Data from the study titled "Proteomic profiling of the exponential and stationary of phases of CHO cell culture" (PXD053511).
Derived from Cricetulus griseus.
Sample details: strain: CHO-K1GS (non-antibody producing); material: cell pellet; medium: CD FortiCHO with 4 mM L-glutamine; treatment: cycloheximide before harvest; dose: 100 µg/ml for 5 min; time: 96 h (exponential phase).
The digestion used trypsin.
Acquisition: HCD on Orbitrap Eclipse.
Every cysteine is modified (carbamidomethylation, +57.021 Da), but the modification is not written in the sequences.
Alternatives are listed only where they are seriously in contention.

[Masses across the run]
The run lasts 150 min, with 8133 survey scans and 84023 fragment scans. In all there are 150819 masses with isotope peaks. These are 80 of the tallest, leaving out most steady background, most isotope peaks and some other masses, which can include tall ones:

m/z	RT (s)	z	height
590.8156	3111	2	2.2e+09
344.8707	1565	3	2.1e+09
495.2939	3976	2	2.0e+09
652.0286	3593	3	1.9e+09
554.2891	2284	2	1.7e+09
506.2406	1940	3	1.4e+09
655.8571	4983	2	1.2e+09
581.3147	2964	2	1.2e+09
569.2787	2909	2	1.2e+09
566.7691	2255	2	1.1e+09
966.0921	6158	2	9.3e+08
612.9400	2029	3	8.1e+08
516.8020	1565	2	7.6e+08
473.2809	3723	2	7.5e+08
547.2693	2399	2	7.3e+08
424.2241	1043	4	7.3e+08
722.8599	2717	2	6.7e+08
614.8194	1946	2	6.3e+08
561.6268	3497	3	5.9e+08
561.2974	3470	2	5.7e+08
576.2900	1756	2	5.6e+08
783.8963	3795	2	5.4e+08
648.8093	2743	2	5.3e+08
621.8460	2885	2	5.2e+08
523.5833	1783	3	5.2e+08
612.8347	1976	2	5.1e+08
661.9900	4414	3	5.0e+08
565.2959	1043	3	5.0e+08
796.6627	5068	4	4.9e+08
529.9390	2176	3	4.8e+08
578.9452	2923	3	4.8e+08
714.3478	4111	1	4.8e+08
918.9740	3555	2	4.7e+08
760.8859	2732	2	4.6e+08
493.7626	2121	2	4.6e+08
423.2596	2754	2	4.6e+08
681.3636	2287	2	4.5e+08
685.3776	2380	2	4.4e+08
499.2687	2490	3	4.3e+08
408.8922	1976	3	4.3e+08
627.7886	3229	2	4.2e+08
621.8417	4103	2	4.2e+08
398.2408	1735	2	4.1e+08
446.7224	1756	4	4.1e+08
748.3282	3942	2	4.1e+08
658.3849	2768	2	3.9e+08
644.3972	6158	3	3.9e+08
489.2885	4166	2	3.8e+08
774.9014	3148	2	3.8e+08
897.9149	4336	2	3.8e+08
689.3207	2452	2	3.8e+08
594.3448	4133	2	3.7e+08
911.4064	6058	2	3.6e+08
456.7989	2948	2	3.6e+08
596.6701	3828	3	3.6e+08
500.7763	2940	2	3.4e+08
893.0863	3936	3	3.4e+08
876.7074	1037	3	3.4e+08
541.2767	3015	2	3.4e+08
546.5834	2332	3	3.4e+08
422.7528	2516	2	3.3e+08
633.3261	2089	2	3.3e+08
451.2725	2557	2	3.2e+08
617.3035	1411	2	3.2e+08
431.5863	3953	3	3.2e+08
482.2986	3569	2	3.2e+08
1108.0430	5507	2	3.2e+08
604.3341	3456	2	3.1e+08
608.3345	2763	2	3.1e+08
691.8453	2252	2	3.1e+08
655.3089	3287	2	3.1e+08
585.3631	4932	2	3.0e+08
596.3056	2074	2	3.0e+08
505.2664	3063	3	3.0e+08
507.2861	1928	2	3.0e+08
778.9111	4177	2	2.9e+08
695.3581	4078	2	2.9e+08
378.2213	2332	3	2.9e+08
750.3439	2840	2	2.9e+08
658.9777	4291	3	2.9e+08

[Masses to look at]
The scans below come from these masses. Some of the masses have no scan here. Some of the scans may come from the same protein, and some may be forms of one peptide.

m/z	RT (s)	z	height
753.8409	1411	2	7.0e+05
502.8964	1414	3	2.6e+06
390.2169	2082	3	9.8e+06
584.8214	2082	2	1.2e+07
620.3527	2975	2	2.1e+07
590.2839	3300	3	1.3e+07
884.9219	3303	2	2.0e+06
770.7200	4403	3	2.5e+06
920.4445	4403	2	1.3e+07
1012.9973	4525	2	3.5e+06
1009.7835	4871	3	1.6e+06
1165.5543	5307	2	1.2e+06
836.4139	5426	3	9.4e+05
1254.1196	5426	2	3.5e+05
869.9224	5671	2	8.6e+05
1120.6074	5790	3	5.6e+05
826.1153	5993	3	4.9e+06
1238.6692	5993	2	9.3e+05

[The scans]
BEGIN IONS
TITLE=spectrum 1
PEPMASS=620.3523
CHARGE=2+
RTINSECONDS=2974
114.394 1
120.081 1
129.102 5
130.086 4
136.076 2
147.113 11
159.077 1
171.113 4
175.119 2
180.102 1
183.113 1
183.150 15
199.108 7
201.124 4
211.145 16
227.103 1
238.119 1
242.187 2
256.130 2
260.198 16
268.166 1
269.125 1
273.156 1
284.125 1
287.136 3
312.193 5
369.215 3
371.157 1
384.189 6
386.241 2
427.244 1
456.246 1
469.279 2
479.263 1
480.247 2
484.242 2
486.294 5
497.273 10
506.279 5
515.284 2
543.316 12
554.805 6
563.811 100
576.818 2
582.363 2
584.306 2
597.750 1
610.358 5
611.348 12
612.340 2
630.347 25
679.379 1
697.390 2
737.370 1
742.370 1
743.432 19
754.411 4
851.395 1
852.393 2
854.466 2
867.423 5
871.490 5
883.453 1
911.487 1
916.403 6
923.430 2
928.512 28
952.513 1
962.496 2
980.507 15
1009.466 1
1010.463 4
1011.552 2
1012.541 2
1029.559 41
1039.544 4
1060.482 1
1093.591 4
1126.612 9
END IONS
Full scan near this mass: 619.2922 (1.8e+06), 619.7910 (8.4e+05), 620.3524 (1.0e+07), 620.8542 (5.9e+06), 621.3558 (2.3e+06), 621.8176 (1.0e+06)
Peptide matches:
1) LPTGQLSGPEIK - confident
Source protein: Neuroblast differentiation-associated protein AHNAK isoform X20 (Ahnak, A0A9J7GVT0)
Identified fragments: 129.102 is y1-18, 130.086 is y1-17, 147.113 is y1, 159.077 is internal TG, 171.113 is internal PT-28, 183.113 is internal LS-18, 183.150 is a2, 199.108 is internal PT, 201.124 is internal LS, 211.145 is b2, 227.103 is internal PE, 238.119 is internal PTG-18, 242.187 is y2-18, 256.130 is internal PTG, 260.198 is y2, 269.125 is internal TGQ-18, 284.125 is internal GPE, 287.136 is internal TGQ, 312.193 is b3, 369.215 is b4, 371.157 is internal SGPE, 384.189 is internal PTGQ, 427.244 is y8-18^2+, 456.246 is y9-17^2+, 469.279 is a5, 479.263 is b5-18, 480.247 is b5-17, 486.294 is y4, 497.273 is b5, 506.279 is y10-18^2+, 515.284 is y10^2+, 543.316 is y5, 554.805 is y11-18^2+, 563.811 is y11^2+, 582.363 is a6, 584.306 is internal PTGQLS, 610.358 is b6, 611.348 is prec-18^2+, 612.340 is y6-18, 630.347 is y6, 679.379 is b7-18, 697.390 is b7, 743.432 is y7, 754.411 is b8, 854.466 is y8-17, 871.490 is y8, 911.487 is y9-17, 928.512 is y9, 952.513 is a10, 962.496 is b10-18, 980.507 is b10, 1011.552 is y10-18, 1012.541 is y10-17, 1029.559 is y10, 1093.591 is b11, 1126.612 is y11

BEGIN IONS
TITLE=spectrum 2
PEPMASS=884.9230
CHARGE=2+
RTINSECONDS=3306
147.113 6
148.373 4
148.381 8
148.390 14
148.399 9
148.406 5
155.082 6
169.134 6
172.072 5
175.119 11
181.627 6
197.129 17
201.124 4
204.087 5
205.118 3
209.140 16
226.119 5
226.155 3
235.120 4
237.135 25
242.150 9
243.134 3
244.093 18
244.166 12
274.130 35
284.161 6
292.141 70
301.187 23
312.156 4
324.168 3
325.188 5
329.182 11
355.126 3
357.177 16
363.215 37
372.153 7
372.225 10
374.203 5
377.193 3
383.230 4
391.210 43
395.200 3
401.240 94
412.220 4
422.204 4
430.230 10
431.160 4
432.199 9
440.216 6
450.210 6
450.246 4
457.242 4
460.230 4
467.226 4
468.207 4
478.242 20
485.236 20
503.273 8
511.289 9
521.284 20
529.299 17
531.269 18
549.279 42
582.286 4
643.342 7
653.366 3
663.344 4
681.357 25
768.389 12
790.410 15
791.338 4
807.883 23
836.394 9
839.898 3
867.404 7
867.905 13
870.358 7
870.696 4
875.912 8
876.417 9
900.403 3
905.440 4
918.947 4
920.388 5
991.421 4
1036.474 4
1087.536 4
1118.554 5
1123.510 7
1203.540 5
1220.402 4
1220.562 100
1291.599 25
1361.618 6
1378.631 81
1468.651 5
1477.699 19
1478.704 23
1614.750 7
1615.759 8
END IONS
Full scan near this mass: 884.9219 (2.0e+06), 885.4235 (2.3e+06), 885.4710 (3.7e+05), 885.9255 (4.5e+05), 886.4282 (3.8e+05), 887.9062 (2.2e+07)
Peptide matches:
1) GPHVSAPSMDFNVEGPK - confident
Source protein: Neuroblast differentiation-associated protein AHNAK isoform X20 (Ahnak, A0A9J7GVT0)
Identified fragments: 147.113 is y1, 155.082 is b2, 209.140 is internal HV-28, 226.155 is y2-18, 235.120 is internal PH, 237.135 is internal HV, 244.166 is y2, 274.130 is b3-18, 284.161 is y3-17, 292.141 is b3, 301.187 is y3, 324.168 is internal HVS, 363.215 is a4, 391.210 is b4, 412.220 is y4-18, 430.230 is y4, 431.160 is internal PSMD, 450.246 is a5, 460.230 is b5-18, 478.242 is b5, 511.289 is y5-18, 521.284 is a6, 529.299 is y5, 531.269 is b6-18, 549.279 is b6, 643.342 is y6, 790.410 is y7, 807.883 is y15^2+, 875.912 is prec-18^2+, 876.417 is prec-18^2+ iso1, 905.440 is y8, 1036.474 is y9, 1123.510 is y10, 1203.540 is y11-17, 1220.562 is y11, 1291.599 is y12, 1378.631 is y13, 1468.651 is b14, 1477.699 is y14, 1478.704 is y14 iso1, 1614.750 is y15, 1615.759 is y15 iso1

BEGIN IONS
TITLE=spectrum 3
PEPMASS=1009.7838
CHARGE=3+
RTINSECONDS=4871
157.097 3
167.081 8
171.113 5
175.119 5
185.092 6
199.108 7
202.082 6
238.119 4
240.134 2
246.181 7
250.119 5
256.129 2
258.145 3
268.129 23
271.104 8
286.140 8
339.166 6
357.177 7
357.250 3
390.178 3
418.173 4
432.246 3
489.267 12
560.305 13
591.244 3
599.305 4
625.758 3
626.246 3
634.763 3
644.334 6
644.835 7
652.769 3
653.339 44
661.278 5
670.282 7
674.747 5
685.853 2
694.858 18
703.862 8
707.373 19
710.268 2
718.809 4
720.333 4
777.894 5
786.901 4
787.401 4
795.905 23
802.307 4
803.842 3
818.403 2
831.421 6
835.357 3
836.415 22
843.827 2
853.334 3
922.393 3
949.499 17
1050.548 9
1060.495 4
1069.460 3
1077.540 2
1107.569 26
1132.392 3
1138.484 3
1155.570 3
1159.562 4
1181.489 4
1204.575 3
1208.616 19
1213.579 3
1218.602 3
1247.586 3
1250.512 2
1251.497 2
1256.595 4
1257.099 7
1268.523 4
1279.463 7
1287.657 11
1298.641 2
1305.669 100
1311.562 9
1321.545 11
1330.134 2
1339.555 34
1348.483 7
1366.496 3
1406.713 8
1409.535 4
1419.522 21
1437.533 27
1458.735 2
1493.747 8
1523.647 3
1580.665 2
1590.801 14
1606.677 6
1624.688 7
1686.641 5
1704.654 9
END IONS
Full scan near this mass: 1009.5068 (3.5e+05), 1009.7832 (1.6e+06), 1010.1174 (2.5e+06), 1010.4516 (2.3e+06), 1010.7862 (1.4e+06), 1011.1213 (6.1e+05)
Peptide matches:
1) SNS[Phospho]FSDEREFSAPSTPTGTLEFAGGEVK - probable
2) SNSFS[Phospho]DEREFSAPSTPTGTLEFAGGEVK - unlikely
Positional isomers that this scan does not fully resolve.
Source protein: Neuroblast differentiation-associated protein AHNAK isoform X20 (Ahnak, A0A9J7GVT0)
Identified fragments (first sequence): 157.097 is internal PS-28, 167.081 is internal PS-18, 171.113 is internal TP-28, 185.092 is internal PS, 199.108 is internal TP, 202.082 is b2, 238.119 is internal SAP-18, 246.181 is y2, 256.129 is internal SAP, 268.129 is internal PST-18, 271.104 is b3-98, 286.140 is internal PST, 357.177 is internal APST, 418.173 is b4-98, 432.246 is y4, 489.267 is y5, 560.305 is y6, 591.244 is b10-98^2+, 599.305 is internal PTGTLE, 634.763 is b11-98^2+, 644.334 is y13-18^2+, 644.835 is y13-18^2+ iso1, 653.339 is y13^2+, 670.282 is b12-98^2+, 674.747 is b11-18^2+, 694.858 is y14-18^2+, 703.862 is y14^2+, 707.373 is y7, 710.268 is b12-18^2+, 718.809 is b13-98^2+, 786.901 is y16-18^2+, 787.401 is y16-18^2+ iso1, 795.905 is y16^2+, 802.307 is b14-18^2+, 818.403 is y8-18, 831.421 is y17^2+, 836.415 is y8, 949.499 is y9, 1050.548 is y10, 1107.569 is y11, 1132.392 is b9, 1155.570 is y22^2+, 1181.489 is b10-98, 1204.575 is y23-17^2+, 1208.616 is y12, 1247.586 is y24-18^2+, 1256.595 is y24^2+, 1257.099 is y24^2+ iso1, 1268.523 is b11-98, 1279.463 is b10, 1287.657 is y13-18, 1305.669 is y13, 1330.134 is y25^2+, 1339.555 is b12-98, 1348.483 is b11-18, 1366.496 is b11, 1406.713 is y14, 1409.535 is a12, 1419.522 is b12-18, 1437.533 is b12, 1493.747 is y15, 1523.647 is b14-98, 1590.801 is y16, 1624.688 is b15-98, 1704.654 is b15-18

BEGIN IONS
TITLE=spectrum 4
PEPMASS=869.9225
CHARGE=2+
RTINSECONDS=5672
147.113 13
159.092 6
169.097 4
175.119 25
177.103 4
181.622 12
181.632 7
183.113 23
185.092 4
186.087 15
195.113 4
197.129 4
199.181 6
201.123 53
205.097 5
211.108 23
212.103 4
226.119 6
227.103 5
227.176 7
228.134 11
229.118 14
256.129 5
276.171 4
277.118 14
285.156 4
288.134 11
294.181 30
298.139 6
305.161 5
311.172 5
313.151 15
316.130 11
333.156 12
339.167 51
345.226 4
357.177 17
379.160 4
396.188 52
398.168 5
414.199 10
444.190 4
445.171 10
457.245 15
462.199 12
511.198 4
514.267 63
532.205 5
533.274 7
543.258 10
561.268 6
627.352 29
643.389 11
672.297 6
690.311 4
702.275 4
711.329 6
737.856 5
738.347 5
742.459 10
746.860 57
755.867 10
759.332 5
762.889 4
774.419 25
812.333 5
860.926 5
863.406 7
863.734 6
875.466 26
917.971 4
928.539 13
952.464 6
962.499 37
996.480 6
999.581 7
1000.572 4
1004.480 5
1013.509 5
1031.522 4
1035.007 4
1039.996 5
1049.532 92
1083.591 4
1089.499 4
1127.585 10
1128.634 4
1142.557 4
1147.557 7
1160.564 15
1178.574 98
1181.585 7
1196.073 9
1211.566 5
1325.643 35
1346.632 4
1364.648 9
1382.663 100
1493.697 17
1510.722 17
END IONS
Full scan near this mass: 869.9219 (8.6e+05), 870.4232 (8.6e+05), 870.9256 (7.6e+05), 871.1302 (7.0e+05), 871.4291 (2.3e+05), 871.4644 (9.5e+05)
Peptide matches:
1) EVQGFESSTFLGYFK - confident
Source protein: Gelsolin (H671_6g15713, A0A061HXN7)
Identified fragments: 147.113 is y1, 177.103 is internal GF-28, 186.087 is internal QG, 201.123 is a2, 205.097 is internal GF, 211.108 is b2-18, 228.134 is internal VQ, 229.118 is b2, 276.171 is y2-18, 277.118 is internal FE, 285.156 is internal VQG, 294.181 is y2, 333.156 is internal QGF, 339.167 is b3-18, 357.177 is b3, 396.188 is b4-18, 414.199 is b4, 457.245 is y3, 462.199 is internal QGFE, 514.267 is y4, 533.274 is a5, 543.258 is b5-18, 561.268 is b5, 627.352 is y5, 672.297 is b6-18, 690.311 is b6, 746.860 is y13-18^2+, 755.867 is y13^2+, 759.332 is b7-18, 774.419 is y6, 875.466 is y7, 962.499 is y8, 1031.522 is y9-18, 1049.532 is y9, 1160.564 is y10-18, 1178.574 is y10, 1325.643 is y11, 1364.648 is y12-18, 1382.663 is y12, 1493.697 is y13-17, 1510.722 is y13

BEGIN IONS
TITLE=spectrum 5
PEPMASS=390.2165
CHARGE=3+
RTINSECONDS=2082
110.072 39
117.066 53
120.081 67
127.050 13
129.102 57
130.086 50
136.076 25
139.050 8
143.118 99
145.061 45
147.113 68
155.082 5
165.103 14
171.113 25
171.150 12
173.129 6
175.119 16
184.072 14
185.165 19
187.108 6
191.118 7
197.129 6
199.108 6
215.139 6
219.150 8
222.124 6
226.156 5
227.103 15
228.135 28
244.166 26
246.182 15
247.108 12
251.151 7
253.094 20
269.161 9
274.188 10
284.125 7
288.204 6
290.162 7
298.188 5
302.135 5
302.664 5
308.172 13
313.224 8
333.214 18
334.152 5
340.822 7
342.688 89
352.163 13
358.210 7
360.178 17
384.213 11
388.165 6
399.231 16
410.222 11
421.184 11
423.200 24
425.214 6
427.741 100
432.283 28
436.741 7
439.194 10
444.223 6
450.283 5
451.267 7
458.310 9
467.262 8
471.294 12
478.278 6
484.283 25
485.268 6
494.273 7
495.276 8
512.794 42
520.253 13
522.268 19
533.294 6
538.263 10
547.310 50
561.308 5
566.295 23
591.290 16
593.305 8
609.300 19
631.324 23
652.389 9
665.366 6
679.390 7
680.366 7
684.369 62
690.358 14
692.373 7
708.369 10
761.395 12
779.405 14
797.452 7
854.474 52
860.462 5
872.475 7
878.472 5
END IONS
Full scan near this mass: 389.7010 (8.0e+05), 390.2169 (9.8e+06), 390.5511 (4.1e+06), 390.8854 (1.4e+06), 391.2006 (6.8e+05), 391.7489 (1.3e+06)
Peptide matches:
1) GSGIGLHDVSVK - confident
Source protein: Neuroblast differentiation-associated protein AHNAK isoform X20 (Ahnak, A0A9J7GVT0)
Identified fragments: 110.072 is immonium H, 117.066 is a2, 127.050 is b2-18, 129.102 is y1-18, 130.086 is y1-17, 143.118 is internal GI-28, 145.061 is b2, 147.113 is y1, 171.113 is internal GI, 184.072 is b3-18, 187.108 is internal VS, 228.135 is internal GIG, 246.182 is y2, 251.151 is internal LH, 253.094 is internal HD, 284.125 is internal DVS-18, 302.135 is internal DVS, 302.664 is b7-18^2+, 308.172 is internal GLH, 333.214 is y3, 342.688 is y6^2+, 352.163 is internal HDV, 360.178 is b8-18^2+, 384.213 is prec-18^3+, 399.231 is y7^2+, 423.200 is internal GLHD, 427.741 is y8^2+, 432.283 is y4, 439.194 is internal HDVS, 467.262 is b6-18, 484.283 is y9^2+, 485.268 is b6, 512.794 is y10^2+, 547.310 is y5, 684.369 is y6, 797.452 is y7, 854.474 is y8

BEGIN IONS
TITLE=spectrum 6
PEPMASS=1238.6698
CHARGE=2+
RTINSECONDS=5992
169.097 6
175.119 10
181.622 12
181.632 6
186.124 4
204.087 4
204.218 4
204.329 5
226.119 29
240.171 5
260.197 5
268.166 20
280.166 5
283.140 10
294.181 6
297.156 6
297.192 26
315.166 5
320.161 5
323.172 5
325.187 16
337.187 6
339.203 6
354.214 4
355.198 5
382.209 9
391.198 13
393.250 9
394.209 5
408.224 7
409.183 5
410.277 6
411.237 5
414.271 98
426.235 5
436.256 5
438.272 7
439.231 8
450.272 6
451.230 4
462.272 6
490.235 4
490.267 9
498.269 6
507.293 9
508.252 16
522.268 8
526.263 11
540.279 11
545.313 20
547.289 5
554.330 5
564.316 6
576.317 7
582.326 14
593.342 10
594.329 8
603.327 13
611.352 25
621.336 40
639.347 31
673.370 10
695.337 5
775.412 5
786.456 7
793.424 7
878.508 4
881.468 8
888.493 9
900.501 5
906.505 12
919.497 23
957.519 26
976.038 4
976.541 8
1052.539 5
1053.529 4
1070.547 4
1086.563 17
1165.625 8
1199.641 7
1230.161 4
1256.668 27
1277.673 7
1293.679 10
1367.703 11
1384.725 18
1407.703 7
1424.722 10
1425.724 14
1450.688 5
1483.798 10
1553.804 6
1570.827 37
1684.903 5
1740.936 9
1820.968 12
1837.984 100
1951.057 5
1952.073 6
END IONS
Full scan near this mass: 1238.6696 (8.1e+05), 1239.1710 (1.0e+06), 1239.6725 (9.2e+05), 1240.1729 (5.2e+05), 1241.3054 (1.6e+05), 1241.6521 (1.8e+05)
Peptide matches:
1) GPAVGGSLPGISVQGLEGNLQMPGIK - confident
Source protein: Neuroblast differentiation-associated protein AHNAK isoform X20 (Ahnak, A0A9J7GVT0)
Identified fragments: 169.097 is internal PA, 226.119 is b3, 260.197 is y2, 268.166 is internal PAV, 297.156 is internal SVQ-18, 297.192 is a4, 315.166 is internal SVQ, 325.187 is b4, 354.214 is a5, 355.198 is internal GSLP, 382.209 is b5, 411.237 is a6, 414.271 is y4, 439.231 is b6, 498.269 is a7, 508.252 is b7-18, 526.263 is b7, 545.313 is y5, 582.326 is internal PGISVQ, 611.352 is a8, 621.336 is b8-18, 639.347 is b8, 673.370 is y6, 775.412 is b10-18, 786.456 is y7, 793.424 is b10, 878.508 is a11, 888.493 is b11-18, 900.501 is y8, 906.505 is b11, 919.497 is y18^2+, 957.519 is y9, 976.038 is y19^2+, 976.541 is y19^2+ iso1, 1086.563 is y10, 1199.641 is y11, 1230.161 is prec-17^2+, 1256.668 is y12, 1367.703 is y13-17, 1384.725 is y13, 1483.798 is y14, 1553.804 is y15-17, 1570.827 is y15, 1740.936 is y17, 1820.968 is y18-17, 1837.984 is y18, 1951.057 is y19, 1952.073 is y19 iso1

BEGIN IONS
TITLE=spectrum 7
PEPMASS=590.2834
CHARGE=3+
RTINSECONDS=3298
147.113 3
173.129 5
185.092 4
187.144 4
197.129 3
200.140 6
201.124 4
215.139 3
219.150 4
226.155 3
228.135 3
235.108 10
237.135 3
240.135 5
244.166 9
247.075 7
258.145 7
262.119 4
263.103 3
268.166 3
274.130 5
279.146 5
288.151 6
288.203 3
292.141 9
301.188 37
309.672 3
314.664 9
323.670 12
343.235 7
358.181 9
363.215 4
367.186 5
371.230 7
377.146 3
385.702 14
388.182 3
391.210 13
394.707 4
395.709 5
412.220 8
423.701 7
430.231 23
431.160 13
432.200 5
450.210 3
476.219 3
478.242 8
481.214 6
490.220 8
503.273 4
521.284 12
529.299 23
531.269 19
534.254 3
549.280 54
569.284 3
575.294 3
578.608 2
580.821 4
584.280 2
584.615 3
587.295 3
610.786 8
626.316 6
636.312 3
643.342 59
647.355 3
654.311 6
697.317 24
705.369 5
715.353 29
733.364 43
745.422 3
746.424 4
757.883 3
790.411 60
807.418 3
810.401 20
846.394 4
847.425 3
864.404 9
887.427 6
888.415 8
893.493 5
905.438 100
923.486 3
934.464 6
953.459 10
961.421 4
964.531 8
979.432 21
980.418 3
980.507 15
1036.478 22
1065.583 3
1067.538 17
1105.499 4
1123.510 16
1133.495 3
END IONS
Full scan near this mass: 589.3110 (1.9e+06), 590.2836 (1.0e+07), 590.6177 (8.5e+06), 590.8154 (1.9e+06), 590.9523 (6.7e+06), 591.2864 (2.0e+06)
The same neutral mass as scan 2, at another charge and at about the same time. Recurring here: scan 2's y3, y4, y5, y6, y7, y8, y9 and y10.
Peptide matches:
1) GPHVSAPSMDFNVEGPK - confident
Source protein: Neuroblast differentiation-associated protein AHNAK isoform X20 (Ahnak, A0A9J7GVT0)
Identified fragments: 147.113 is y1, 185.092 is internal PS, 226.155 is y2-18, 235.108 is internal DF-28, 237.135 is internal HV, 244.166 is y2, 247.075 is internal MD, 262.119 is internal FN, 263.103 is internal DF, 274.130 is b3-18, 292.141 is b3, 301.188 is y3, 314.664 is b7-18^2+, 323.670 is b7^2+, 358.181 is b8-18^2+, 363.215 is a4, 367.186 is b8^2+, 377.146 is internal DFN, 391.210 is b4, 395.709 is y7^2+, 412.220 is y4-18, 423.701 is b9-18^2+, 430.231 is y4, 431.160 is internal PSMD, 478.242 is b5, 481.214 is b10-18^2+, 490.220 is b10^2+, 521.284 is a6, 529.299 is y5, 531.269 is b6-18, 549.280 is b6, 584.280 is prec-18^3+, 584.615 is prec-18^3+ iso1, 610.786 is y11^2+, 626.316 is y6-17, 643.342 is y6, 705.369 is a8, 715.353 is b8-18, 733.364 is b8, 790.411 is y7, 846.394 is b9-18, 864.404 is b9, 887.427 is y8-18, 888.415 is y8-17, 905.438 is y8, 961.421 is b10-18, 979.432 is b10, 1036.478 is y9, 1105.499 is y10-18, 1123.510 is y10
Probable second peptide in the scan: ISGLIYEETR (2+, m/z 590.82): 201.124 is b2, 258.145 is b3, 371.230 is b4, 534.254 is y4, 697.317 is y5, 810.401 is y6, 923.486 is y7, 980.507 is y8, 1067.538 is y9

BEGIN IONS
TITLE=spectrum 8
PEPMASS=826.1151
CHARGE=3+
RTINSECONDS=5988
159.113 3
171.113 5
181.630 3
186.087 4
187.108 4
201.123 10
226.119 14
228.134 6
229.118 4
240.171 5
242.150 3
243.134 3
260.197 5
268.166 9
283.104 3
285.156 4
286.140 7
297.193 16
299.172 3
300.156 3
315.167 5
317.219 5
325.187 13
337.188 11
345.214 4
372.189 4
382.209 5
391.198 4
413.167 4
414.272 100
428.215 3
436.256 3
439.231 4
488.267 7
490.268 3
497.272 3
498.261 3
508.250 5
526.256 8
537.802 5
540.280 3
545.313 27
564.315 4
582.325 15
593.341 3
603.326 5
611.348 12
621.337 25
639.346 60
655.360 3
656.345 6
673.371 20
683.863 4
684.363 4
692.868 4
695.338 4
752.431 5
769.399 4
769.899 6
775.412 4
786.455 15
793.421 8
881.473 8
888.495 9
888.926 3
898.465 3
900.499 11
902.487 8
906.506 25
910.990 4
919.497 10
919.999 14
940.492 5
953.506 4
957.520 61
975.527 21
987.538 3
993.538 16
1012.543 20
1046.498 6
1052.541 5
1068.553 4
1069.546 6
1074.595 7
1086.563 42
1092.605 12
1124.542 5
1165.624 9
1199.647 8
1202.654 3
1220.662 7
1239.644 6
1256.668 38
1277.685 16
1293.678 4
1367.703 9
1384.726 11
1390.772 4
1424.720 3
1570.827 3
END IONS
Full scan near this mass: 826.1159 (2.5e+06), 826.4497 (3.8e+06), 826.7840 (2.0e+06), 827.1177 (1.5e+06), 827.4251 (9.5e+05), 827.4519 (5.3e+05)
The same neutral mass as scan 6, at another charge and at about the same time. The peaks in common include scan 6's y8, y9, y10, y11, y12, y13, y15 and y18^2+.
Peptide matches:
1) GPAVGGSLPGISVQGLEGNLQMPGIK - confident
Source protein: Neuroblast differentiation-associated protein AHNAK isoform X20 (Ahnak, A0A9J7GVT0)
Identified fragments: 159.113 is y3^2+, 171.113 is internal AV, 186.087 is internal QG, 187.108 is internal SV, 201.123 is internal SL, 226.119 is b3, 228.134 is internal VQ, 242.150 is internal LQ, 243.134 is internal LE, 260.197 is y2, 268.166 is internal PAV, 285.156 is internal VQG, 297.193 is a4, 299.172 is internal QGL, 300.156 is internal GLE, 315.167 is internal SVQ, 317.219 is y3, 325.187 is b4, 337.188 is y6^2+, 372.189 is internal SVQG, 382.209 is b5, 414.272 is y4, 428.215 is internal QGLE, 439.231 is b6, 508.250 is b7-18, 545.313 is y5, 582.325 is internal PGISVQ, 611.348 is a8, 621.337 is b8-18, 639.346 is b8, 656.345 is y6-17, 673.371 is y6, 683.863 is y13-18^2+, 684.363 is y13-18^2+ iso1, 692.868 is y13^2+, 775.412 is b10-18, 786.455 is y7, 793.421 is b10, 888.495 is b11-18, 900.499 is y8, 906.506 is b11, 910.990 is y18-17^2+, 919.497 is y18^2+, 919.999 is y18^2+ iso1, 940.492 is y9-17, 957.520 is y9, 975.527 is b12-18, 993.538 is b12, 1068.553 is y10-18, 1069.546 is y10-17, 1074.595 is b13-18, 1086.563 is y10, 1092.605 is b13, 1199.647 is y11, 1202.654 is b14-18, 1220.662 is b14, 1239.644 is y12-17, 1256.668 is y12, 1277.685 is b15, 1367.703 is y13-17, 1384.726 is y13, 1390.772 is b16, 1570.827 is y15

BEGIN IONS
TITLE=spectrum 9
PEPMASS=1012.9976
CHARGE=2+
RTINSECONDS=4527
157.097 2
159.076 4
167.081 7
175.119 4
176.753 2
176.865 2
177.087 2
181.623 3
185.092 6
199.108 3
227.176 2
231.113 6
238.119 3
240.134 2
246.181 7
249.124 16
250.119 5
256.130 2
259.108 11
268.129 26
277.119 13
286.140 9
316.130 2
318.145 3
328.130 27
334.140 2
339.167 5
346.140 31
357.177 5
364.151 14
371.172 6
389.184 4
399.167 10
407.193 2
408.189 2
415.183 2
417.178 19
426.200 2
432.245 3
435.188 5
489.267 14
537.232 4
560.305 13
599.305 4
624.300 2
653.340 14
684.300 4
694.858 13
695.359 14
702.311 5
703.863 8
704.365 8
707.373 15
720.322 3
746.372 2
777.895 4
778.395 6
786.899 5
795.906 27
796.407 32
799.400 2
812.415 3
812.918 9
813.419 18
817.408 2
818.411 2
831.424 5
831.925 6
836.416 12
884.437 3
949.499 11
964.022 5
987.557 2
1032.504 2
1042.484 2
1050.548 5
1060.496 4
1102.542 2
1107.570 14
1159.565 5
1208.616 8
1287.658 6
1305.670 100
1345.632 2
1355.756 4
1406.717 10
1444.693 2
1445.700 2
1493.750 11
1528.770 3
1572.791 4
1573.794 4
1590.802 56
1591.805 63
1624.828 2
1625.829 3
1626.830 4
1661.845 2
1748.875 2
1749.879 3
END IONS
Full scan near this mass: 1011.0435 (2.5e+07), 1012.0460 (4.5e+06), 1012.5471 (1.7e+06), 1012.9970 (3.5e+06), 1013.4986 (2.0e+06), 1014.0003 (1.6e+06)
Against scan 3, this peptide measures about 1002.35 Da lighter. Recurring here: scan 3's y13, y13^2+, y14, y14^2+, y15, y16, y16^2+ and y17^2+. Shifted by that mass: scan 3's b10 to 277.119 (b2 here), b11 to 364.151 (b3 here), b12 to 435.188 (b4 here).
Peptide matches:
1) EFSAPSTPTGTLEFAGGEVK - confident
Source protein: Neuroblast differentiation-associated protein AHNAK isoform X20 (Ahnak, A0A9J7GVT0)
Identified fragments: 157.097 is internal PS-28, 159.076 is internal SA, 167.081 is internal PS-18, 185.092 is internal PS, 199.108 is internal TP, 238.119 is internal SAP-18, 246.181 is y2, 249.124 is a2, 256.130 is internal SAP, 259.108 is b2-18, 268.129 is internal PST-18, 277.119 is b2, 286.140 is internal PST, 346.140 is b3-18, 357.177 is internal APST, 364.151 is b3, 407.193 is a4, 417.178 is b4-18, 432.245 is y4, 435.188 is b4, 489.267 is y5, 560.305 is y6, 599.305 is internal PTGTLE, 653.340 is y13^2+, 694.858 is y14-18^2+, 695.359 is y14-18^2+ iso1, 702.311 is b7-18, 703.863 is y14^2+, 704.365 is y14^2+ iso1, 707.373 is y7, 720.322 is b7, 786.899 is y16-18^2+, 795.906 is y16^2+, 796.407 is y16^2+ iso1, 818.411 is y8-18, 831.424 is y17^2+, 831.925 is y17^2+ iso1, 836.416 is y8, 949.499 is y9, 1050.548 is y10, 1107.570 is y11, 1208.616 is y12, 1287.658 is y13-18, 1305.670 is y13, 1406.717 is y14, 1493.750 is y15, 1572.791 is y16-18, 1573.794 is y16-18 iso1, 1590.802 is y16, 1591.805 is y16 iso1, 1661.845 is y17, 1748.875 is y18, 1749.879 is y18 iso1

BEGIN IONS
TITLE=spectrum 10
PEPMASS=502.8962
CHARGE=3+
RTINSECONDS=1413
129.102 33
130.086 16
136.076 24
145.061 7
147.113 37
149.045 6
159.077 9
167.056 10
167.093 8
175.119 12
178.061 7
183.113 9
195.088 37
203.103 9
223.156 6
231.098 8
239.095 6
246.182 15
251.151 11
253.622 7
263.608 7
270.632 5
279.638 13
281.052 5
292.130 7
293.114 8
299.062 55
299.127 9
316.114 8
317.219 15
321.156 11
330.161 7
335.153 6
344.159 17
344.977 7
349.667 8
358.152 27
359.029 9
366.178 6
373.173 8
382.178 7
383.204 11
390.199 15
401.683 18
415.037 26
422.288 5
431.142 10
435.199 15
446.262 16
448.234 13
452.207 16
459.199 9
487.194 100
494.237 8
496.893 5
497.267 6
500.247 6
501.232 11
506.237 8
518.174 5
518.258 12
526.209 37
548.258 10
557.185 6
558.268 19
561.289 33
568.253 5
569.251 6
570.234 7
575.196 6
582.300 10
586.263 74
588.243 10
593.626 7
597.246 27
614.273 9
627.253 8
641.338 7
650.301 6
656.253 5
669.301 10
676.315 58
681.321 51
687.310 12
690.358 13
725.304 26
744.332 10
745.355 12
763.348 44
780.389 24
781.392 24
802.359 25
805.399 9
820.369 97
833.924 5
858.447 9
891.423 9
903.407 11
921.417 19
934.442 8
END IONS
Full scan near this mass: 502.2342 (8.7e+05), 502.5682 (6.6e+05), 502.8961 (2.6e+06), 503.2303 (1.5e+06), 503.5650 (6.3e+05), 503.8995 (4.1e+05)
Peptide matches:
1) GHYEVTGSDDEAVK - confident
Source protein: Neuroblast differentiation-associated protein AHNAK isoform X20 (Ahnak, A0A9J7GVT0)
Identified fragments: 129.102 is y1-18, 130.086 is y1-17, 136.076 is immonium Y, 145.061 is internal GS, 147.113 is y1, 159.077 is internal TG, 167.093 is a2, 195.088 is b2, 246.182 is y2, 293.114 is internal YE, 316.114 is internal DEA, 317.219 is y3, 335.153 is b6-18^2+, 344.159 is b6^2+, 358.152 is b3, 373.173 is y7-18^2+, 382.178 is y7^2+, 401.683 is y8-18^2+, 431.142 is internal DDEA, 446.262 is y4, 452.207 is y9-18^2+, 459.199 is a4, 487.194 is b4, 496.893 is prec-18^3+, 558.268 is a5, 561.289 is y5, 568.253 is b5-18, 586.263 is b5, 669.301 is b6-18, 676.315 is y6, 687.310 is b6, 744.332 is b7, 763.348 is y7, 802.359 is y8-18, 820.369 is y8, 903.407 is y9-18, 921.417 is y9
Probable second peptide in the scan: HIDCAQVYQNEK (3+, m/z 502.23): 251.151 is b2, 366.178 is b3, 390.199 is y3, 518.258 is y4, 526.209 is b4, 597.246 is b5, 681.321 is y5, 725.304 is b6, 780.389 is y6

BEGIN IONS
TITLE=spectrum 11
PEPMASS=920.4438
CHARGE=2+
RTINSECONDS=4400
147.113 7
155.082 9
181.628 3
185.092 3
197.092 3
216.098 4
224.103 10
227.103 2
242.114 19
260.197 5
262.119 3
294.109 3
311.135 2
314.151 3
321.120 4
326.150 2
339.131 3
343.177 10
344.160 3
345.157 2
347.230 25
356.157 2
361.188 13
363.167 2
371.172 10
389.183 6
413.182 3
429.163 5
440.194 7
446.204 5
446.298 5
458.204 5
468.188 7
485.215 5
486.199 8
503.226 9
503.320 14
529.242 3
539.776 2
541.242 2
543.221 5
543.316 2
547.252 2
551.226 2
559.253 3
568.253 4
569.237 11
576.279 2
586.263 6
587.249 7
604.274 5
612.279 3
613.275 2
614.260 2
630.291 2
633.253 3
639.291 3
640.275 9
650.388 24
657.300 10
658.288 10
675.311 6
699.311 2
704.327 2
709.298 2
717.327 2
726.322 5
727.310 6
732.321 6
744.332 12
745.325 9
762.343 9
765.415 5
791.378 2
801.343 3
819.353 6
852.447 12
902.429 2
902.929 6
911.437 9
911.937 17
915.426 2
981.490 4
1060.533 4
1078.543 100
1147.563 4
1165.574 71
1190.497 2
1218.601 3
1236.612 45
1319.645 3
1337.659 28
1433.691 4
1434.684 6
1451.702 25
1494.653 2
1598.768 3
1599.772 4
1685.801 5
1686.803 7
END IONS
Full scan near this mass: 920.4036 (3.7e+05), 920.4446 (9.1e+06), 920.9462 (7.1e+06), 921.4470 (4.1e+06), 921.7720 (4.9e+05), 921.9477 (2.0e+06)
Peptide matches:
1) GPSFNTASPESDFGVSLK - confident
Source protein: Neuroblast differentiation-associated protein AHNAK isoform X20 (Ahnak, A0A9J7GVT0)
Identified fragments: 147.113 is y1, 155.082 is b2, 185.092 is internal PS, 216.098 is internal NT, 224.103 is b3-18, 227.103 is internal PE, 242.114 is b3, 260.197 is y2, 262.119 is internal FN, 345.157 is internal FNT-18, 347.230 is y3, 361.188 is a4, 363.167 is internal FNT, 371.172 is b4-18, 389.183 is b4, 429.163 is internal PESD, 446.204 is internal PSFN, 446.298 is y4, 485.215 is b5-18, 486.199 is b5-17, 503.226 is b5, 503.320 is y5, 539.776 is y10^2+, 547.252 is internal PSFNT, 576.279 is a6, 586.263 is b6-18, 587.249 is b6-17, 604.274 is b6, 633.253 is internal PESDFG, 650.388 is y6, 657.300 is b7-18, 658.288 is b7-17, 675.311 is b7, 744.332 is b8-18, 762.343 is b8, 765.415 is y7, 791.378 is y15-17^2+, 852.447 is y8, 911.437 is prec-18^2+, 911.937 is prec-17^2+, 981.490 is y9, 1060.533 is y10-18, 1078.543 is y10, 1147.563 is y11-18, 1165.574 is y11, 1190.497 is b12, 1218.601 is y12-18, 1236.612 is y12, 1319.645 is y13-18, 1337.659 is y13, 1433.691 is y14-18, 1434.684 is y14-17, 1451.702 is y14, 1598.768 is y15, 1599.772 is y15 iso1, 1685.801 is y16, 1686.803 is y16 iso1

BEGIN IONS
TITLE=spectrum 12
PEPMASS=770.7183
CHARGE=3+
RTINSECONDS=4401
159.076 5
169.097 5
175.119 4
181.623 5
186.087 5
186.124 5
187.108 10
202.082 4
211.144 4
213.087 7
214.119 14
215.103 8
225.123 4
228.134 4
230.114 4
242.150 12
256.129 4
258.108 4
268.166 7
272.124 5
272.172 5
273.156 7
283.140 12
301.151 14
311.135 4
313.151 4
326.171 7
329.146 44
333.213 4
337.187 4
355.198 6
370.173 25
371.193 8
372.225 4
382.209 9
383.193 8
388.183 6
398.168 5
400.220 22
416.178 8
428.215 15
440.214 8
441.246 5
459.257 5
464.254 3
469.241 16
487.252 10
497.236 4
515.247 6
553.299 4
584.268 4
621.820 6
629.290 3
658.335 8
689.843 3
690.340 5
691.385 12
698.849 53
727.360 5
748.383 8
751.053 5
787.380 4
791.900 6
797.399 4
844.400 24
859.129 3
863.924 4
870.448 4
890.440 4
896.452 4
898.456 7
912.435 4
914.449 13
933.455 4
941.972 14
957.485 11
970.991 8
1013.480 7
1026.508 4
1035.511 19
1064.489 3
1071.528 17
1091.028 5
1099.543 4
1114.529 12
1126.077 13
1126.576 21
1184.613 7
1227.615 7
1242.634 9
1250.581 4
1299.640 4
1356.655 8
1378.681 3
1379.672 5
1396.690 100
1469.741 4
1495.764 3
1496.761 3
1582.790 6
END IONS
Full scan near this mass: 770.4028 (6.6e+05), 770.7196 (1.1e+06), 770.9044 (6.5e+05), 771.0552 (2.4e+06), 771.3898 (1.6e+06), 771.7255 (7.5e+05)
Peptide matches:
1) GGVDVSGGVSVPDINLGEGHMSVK - confident
Source protein: Neuroblast differentiation-associated protein AHNAK isoform X20 (Ahnak, A0A9J7GVT0)
Identified fragments: 169.097 is internal VS-18, 186.124 is a3, 187.108 is internal VS, 202.082 is internal SGG, 213.087 is internal PD, 214.119 is b3, 215.103 is internal VD, 228.134 is internal IN, 272.124 is internal GVD, 301.151 is a4, 311.135 is b4-18, 326.171 is internal PDI, 329.146 is b4, 333.213 is y3, 400.220 is a5, 428.215 is b5, 440.214 is internal PDIN, 464.254 is y4, 487.252 is a6, 497.236 is b6-18, 515.247 is b6, 553.299 is internal PDINL, 629.290 is b8, 658.335 is y6, 689.843 is y13-18^2+, 690.340 is y13-17^2+, 698.849 is y13^2+, 748.383 is y14^2+, 787.380 is y7, 791.900 is y15^2+, 844.400 is y8, 896.452 is b11-18, 898.456 is y18^2+, 933.455 is y19-17^2+, 941.972 is y19^2+, 957.485 is y9, 1071.528 is y10, 1184.613 is y11, 1299.640 is y12, 1378.681 is y13-18, 1379.672 is y13-17, 1396.690 is y13, 1495.764 is y14, 1496.761 is y14 iso1, 1582.790 is y15
Probable second peptide in the scan: IQEITEQLEITTSEYEKEK (3+, m/z 771.06): 242.150 is b2, 371.193 is b3, 912.435 is y7, 1013.480 is y8, 1114.529 is y9, 1227.615 is y10, 1356.655 is y11, 1469.741 is y12

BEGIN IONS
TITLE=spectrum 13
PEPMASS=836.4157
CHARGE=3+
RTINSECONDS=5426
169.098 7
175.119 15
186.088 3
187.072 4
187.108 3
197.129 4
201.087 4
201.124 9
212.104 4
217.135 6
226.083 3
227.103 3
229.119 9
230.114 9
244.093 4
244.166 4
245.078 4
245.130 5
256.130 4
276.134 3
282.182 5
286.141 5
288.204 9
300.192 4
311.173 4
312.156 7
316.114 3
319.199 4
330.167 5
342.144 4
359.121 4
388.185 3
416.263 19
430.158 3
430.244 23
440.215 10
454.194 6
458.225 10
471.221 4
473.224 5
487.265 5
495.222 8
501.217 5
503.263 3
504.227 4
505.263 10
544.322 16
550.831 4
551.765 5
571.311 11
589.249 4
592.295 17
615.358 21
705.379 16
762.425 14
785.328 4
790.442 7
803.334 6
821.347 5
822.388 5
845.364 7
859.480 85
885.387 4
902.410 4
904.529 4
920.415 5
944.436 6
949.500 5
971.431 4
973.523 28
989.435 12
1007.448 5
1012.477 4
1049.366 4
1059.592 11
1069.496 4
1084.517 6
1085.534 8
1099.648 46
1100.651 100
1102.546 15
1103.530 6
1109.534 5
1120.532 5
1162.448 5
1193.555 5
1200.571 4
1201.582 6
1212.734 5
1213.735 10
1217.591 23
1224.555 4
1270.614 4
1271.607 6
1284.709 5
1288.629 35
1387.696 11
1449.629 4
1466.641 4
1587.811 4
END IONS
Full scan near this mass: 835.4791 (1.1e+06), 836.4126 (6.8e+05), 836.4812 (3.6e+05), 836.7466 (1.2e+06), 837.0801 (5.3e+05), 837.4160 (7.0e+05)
Peptide matches:
1) VSNSAGSMSVSLVADENPFAQGALR - probable
Source protein: Gelsolin (H671_6g15713, A0A061HXN7)
Identified fragments: 169.098 is b2-18, 175.119 is y1, 186.088 is internal QG, 187.072 is internal AD, 187.108 is b2, 201.124 is internal SL, 212.104 is internal NP, 217.135 is internal PF-28, 226.083 is internal EN-18, 244.093 is internal EN, 245.078 is internal DE, 245.130 is internal PF, 282.182 is internal VSL-18, 286.141 is internal VAD, 288.204 is y2, 300.192 is internal VSL, 316.114 is internal ADE, 359.121 is internal DEN, 388.185 is b4, 416.263 is y4, 430.158 is internal ADEN, 430.244 is y8^2+, 487.265 is y9^2+, 544.322 is y5, 615.358 is y6, 762.425 is y7, 803.334 is b9-18, 821.347 is b9, 859.480 is y8, 902.410 is b10-18, 920.415 is b10, 973.523 is y9, 989.435 is b11-18, 1007.448 is b11, 1085.534 is y10-17, 1120.532 is b12, 1200.571 is y11-17, 1201.582 is b13-18, 1217.591 is y11, 1270.614 is y12-18, 1271.607 is y12-17, 1288.629 is y12, 1387.696 is y13, 1587.811 is y15
Probable second peptide in the scan: DLTQLPVITSNTIVR (2+, m/z 835.48): 229.119 is b2, 330.167 is b3, 458.225 is b4, 571.311 is b5, 790.442 is y7, 1099.648 is y10, 1212.734 is y11

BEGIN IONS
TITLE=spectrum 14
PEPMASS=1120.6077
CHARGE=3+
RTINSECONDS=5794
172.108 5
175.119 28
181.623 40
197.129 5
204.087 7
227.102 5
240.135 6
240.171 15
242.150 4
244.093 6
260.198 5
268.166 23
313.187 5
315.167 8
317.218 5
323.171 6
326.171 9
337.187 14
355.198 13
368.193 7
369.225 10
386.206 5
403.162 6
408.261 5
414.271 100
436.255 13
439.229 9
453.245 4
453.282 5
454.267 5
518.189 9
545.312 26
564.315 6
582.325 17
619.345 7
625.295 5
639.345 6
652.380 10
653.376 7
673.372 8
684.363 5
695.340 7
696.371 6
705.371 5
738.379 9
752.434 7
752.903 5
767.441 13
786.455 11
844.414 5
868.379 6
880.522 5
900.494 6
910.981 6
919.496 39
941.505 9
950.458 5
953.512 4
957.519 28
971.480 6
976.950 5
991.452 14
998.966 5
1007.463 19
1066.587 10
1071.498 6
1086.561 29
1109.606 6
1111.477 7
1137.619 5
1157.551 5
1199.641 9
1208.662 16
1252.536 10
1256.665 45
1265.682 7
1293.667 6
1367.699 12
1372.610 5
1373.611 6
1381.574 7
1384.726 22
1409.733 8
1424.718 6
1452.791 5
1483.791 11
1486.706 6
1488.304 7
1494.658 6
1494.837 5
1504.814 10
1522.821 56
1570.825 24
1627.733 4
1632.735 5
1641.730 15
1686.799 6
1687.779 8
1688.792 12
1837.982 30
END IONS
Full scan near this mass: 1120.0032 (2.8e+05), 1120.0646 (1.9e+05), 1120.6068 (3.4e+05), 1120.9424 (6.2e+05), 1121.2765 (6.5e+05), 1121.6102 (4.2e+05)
Compared with scan 6, this peptide measures about 883.48 Da heavier. The peaks in common include scan 6's y10, y11, y12, y13, y14, y15, y18 and y18^2+. Shifted by that mass: scan 6's b3 to 1109.606 (b13 here), b4 to 1208.662 (b14 here), b5 to 1265.682 (b15 here), b7 to 1409.733 (b17 here), b8 to 1522.821 (b18 here).
Peptide matches:
1) GSLGAAGELKGPAVGGSLPGISVQGLEGNLQMPGIK - confident
Source protein: Neuroblast differentiation-associated protein AHNAK isoform X20 (Ahnak, A0A9J7GVT0)
Identified fragments: 240.135 is b3-18, 242.150 is internal LQ, 260.198 is y2, 268.166 is internal PAV, 313.187 is internal LGAA, 315.167 is b4, 317.218 is y3, 337.187 is y6^2+, 355.198 is internal GSLP, 368.193 is b5-18, 386.206 is b5, 414.271 is y4, 439.229 is b6-18, 454.267 is internal PGISV, 545.312 is y5, 582.325 is internal PGISVQ, 625.295 is b8-18, 673.372 is y6, 696.371 is b17-18^2+, 705.371 is b17^2+, 738.379 is b9-18, 752.903 is b18-18^2+, 786.455 is y7, 900.494 is y8, 910.981 is y18-17^2+, 919.496 is y18^2+, 941.505 is b11, 957.519 is y9, 1086.561 is y10, 1109.606 is b13, 1137.619 is b26^2+, 1199.641 is y11, 1208.662 is b14, 1256.665 is y12, 1265.682 is b15, 1367.699 is y13-17, 1384.726 is y13, 1409.733 is b17, 1483.791 is y14, 1504.814 is b18-18, 1522.821 is b18, 1570.825 is y15, 1837.982 is y18

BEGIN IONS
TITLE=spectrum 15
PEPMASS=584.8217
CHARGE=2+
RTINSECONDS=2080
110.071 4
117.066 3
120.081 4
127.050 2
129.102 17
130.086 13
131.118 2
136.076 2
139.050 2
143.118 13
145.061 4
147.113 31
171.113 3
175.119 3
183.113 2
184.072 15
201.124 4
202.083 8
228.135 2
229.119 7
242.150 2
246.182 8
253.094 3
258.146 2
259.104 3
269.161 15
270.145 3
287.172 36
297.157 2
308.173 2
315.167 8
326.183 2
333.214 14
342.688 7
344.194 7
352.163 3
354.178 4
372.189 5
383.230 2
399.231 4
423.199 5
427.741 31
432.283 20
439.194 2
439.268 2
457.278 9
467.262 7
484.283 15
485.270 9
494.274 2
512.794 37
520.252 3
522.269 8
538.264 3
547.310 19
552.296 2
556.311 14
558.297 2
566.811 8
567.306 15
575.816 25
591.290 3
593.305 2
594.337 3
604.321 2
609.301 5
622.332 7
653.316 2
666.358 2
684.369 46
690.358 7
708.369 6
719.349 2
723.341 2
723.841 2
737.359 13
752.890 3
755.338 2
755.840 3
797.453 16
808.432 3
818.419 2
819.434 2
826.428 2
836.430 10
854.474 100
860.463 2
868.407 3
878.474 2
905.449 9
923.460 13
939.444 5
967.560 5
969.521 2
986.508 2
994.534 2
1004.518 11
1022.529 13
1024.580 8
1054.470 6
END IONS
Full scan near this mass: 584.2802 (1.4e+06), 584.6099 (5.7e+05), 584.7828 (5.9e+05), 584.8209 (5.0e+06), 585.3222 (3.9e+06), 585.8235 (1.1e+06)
Same neutral mass as scan 5, at another charge and at about the same time. Shared peaks include that scan's y6, y6^2+, y7, y7^2+, y8, y8^2+, y9^2+ and y10^2+.
Peptide matches:
1) GSGIGLHDVSVK - confident
Source protein: Neuroblast differentiation-associated protein AHNAK isoform X20 (Ahnak, A0A9J7GVT0)
Identified fragments: 110.071 is immonium H, 117.066 is a2, 127.050 is b2-18, 129.102 is y1-18, 130.086 is y1-17, 143.118 is internal GI-28, 145.061 is b2, 147.113 is y1, 171.113 is internal GI, 184.072 is b3-18, 202.083 is b3, 228.135 is internal GIG, 246.182 is y2, 253.094 is internal HD, 258.146 is internal SGI, 287.172 is a4, 297.157 is b4-18, 308.173 is internal GLH, 315.167 is b4, 333.214 is y3, 342.688 is y6^2+, 344.194 is a5, 352.163 is internal HDV, 354.178 is b5-18, 372.189 is b5, 399.231 is y7^2+, 423.199 is internal GLHD, 427.741 is y8^2+, 432.283 is y4, 439.194 is internal HDVS, 457.278 is a6, 467.262 is b6-18, 484.283 is y9^2+, 485.270 is b6, 512.794 is y10^2+, 547.310 is y5, 556.311 is y11^2+, 575.816 is prec-18^2+, 594.337 is a7, 604.321 is b7-18, 622.332 is b7, 666.358 is y6-18, 684.369 is y6, 719.349 is b8-18, 737.359 is b8, 797.453 is y7, 808.432 is a9, 818.419 is b9-18, 836.430 is b9, 854.474 is y8, 905.449 is b10-18, 923.460 is b10, 967.560 is y9, 994.534 is a11, 1004.518 is b11-18, 1022.529 is b11, 1024.580 is y10

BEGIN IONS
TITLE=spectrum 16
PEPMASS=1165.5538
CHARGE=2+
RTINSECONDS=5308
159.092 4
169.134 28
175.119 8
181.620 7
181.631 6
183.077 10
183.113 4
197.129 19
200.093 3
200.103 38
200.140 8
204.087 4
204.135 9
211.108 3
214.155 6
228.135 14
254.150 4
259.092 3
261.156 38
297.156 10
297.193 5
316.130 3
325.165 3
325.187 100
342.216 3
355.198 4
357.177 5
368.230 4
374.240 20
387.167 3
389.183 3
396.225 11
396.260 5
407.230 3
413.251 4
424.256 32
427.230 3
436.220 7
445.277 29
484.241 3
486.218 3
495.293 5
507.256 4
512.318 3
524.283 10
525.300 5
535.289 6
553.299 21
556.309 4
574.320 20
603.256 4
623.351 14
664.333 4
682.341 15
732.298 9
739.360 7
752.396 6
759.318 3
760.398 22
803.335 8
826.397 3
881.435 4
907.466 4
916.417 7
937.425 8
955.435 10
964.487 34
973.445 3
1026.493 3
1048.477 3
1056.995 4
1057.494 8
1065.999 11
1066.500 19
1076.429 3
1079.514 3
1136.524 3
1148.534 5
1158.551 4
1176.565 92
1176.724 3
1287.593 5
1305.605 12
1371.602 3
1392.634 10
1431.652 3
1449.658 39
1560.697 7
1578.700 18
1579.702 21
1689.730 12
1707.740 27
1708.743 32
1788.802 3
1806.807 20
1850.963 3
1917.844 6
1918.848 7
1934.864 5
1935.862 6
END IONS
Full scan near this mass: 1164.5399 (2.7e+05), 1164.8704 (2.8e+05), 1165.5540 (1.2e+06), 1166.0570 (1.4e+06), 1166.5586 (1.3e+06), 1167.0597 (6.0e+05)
Peptide matches:
1) AQPVQVEEGSEPDGFWEALGGK - confident
Source protein: Gelsolin (H671_6g15713, A0A061HXN7)
Identified fragments: 159.092 is immonium W, 169.134 is internal PV-28, 183.077 is b2-17, 197.129 is internal PV, 200.103 is b2, 200.140 is internal VQ-28, 204.135 is y2, 228.135 is internal VQ, 259.092 is internal EE, 261.156 is y3, 297.156 is b3, 316.130 is internal WE, 325.187 is internal QPV, 357.177 is internal QVE, 368.230 is a4, 374.240 is y4, 387.167 is internal WEA, 396.225 is b4, 424.256 is internal PVQV, 445.277 is y5, 486.218 is internal QVEE, 507.256 is b5-17, 524.283 is b5, 553.299 is internal PVQVE, 556.309 is y6-18, 574.320 is y6, 603.256 is internal PDGFW, 623.351 is b6, 682.341 is internal PVQVEE, 732.298 is internal PDGFWE, 752.396 is b7, 760.398 is y7, 881.435 is b8, 907.466 is y8, 964.487 is y9, 1056.995 is y20-18^2+, 1057.494 is y20-17^2+, 1065.999 is y20^2+, 1066.500 is y20^2+ iso1, 1079.514 is y10, 1136.524 is b11-18, 1158.551 is y11-18, 1176.565 is y11, 1287.593 is y12-18, 1305.605 is y12, 1392.634 is y13, 1431.652 is y14-18, 1449.658 is y14, 1560.697 is y15-18, 1578.700 is y15, 1579.702 is y15 iso1, 1689.730 is y16-18, 1707.740 is y16, 1708.743 is y16 iso1, 1788.802 is y17-18, 1806.807 is y17, 1917.844 is y18-17, 1918.848 is y18-17 iso1, 1934.864 is y18, 1935.862 is y18 iso1

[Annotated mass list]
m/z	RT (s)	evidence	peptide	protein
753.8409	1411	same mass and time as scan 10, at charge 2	GHYEVTGSDDEAVK	Ahnak
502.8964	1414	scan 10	GHYEVTGSDDEAVK	Ahnak
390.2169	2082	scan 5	GSGIGLHDVSVK	Ahnak
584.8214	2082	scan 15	GSGIGLHDVSVK	Ahnak
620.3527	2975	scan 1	LPTGQLSGPEIK	Ahnak
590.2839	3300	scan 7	GPHVSAPSMDFNVEGPK	Ahnak
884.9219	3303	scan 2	GPHVSAPSMDFNVEGPK	Ahnak
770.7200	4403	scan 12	GGVDVSGGVSVPDINLGEGHMSVK	Ahnak
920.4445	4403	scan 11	GPSFNTASPESDFGVSLK	Ahnak
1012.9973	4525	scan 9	EFSAPSTPTGTLEFAGGEVK	Ahnak
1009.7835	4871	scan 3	SNS[Phospho]FSDEREFSAPSTPTGTLEFAGGEVK (site uncertain)	Ahnak
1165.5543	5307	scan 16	AQPVQVEEGSEPDGFWEALGGK	Gelsolin (A0A061HXN7)
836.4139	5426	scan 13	VSNSAGSMSVSLVADENPFAQGALR	Gelsolin (A0A061HXN7)
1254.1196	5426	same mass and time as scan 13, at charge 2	VSNSAGSMSVSLVADENPFAQGALR	Gelsolin (A0A061HXN7)
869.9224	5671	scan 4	EVQGFESSTFLGYFK	Gelsolin (A0A061HXN7)
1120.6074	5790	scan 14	GSLGAAGELKGPAVGGSLPGISVQGLEGNLQMPGIK	Ahnak
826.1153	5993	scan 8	GPAVGGSLPGISVQGLEGNLQMPGIK	Ahnak
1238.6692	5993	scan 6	GPAVGGSLPGISVQGLEGNLQMPGIK	Ahnak

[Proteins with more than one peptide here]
- Scans 1, 2, 3, 5, 6, 7, 8, 9, 10, 11, 12, 14 and 15: 10 peptides of Neuroblast differentiation-associated protein AHNAK isoform X20 (Ahnak, A0A9J7GVT0). These scans cover residues 5124-5140, 5143-5178, 5186-5197, 5202-5231, 5237-5260, 5448-5475 and 5495-5508 of its 5551 residues.
- Scans 4, 13 and 16: 3 peptides of Gelsolin (H671_6g15713, A0A061HXN7). These scans cover residues 144-158, 299-323 and 623-644 of its 778 residues.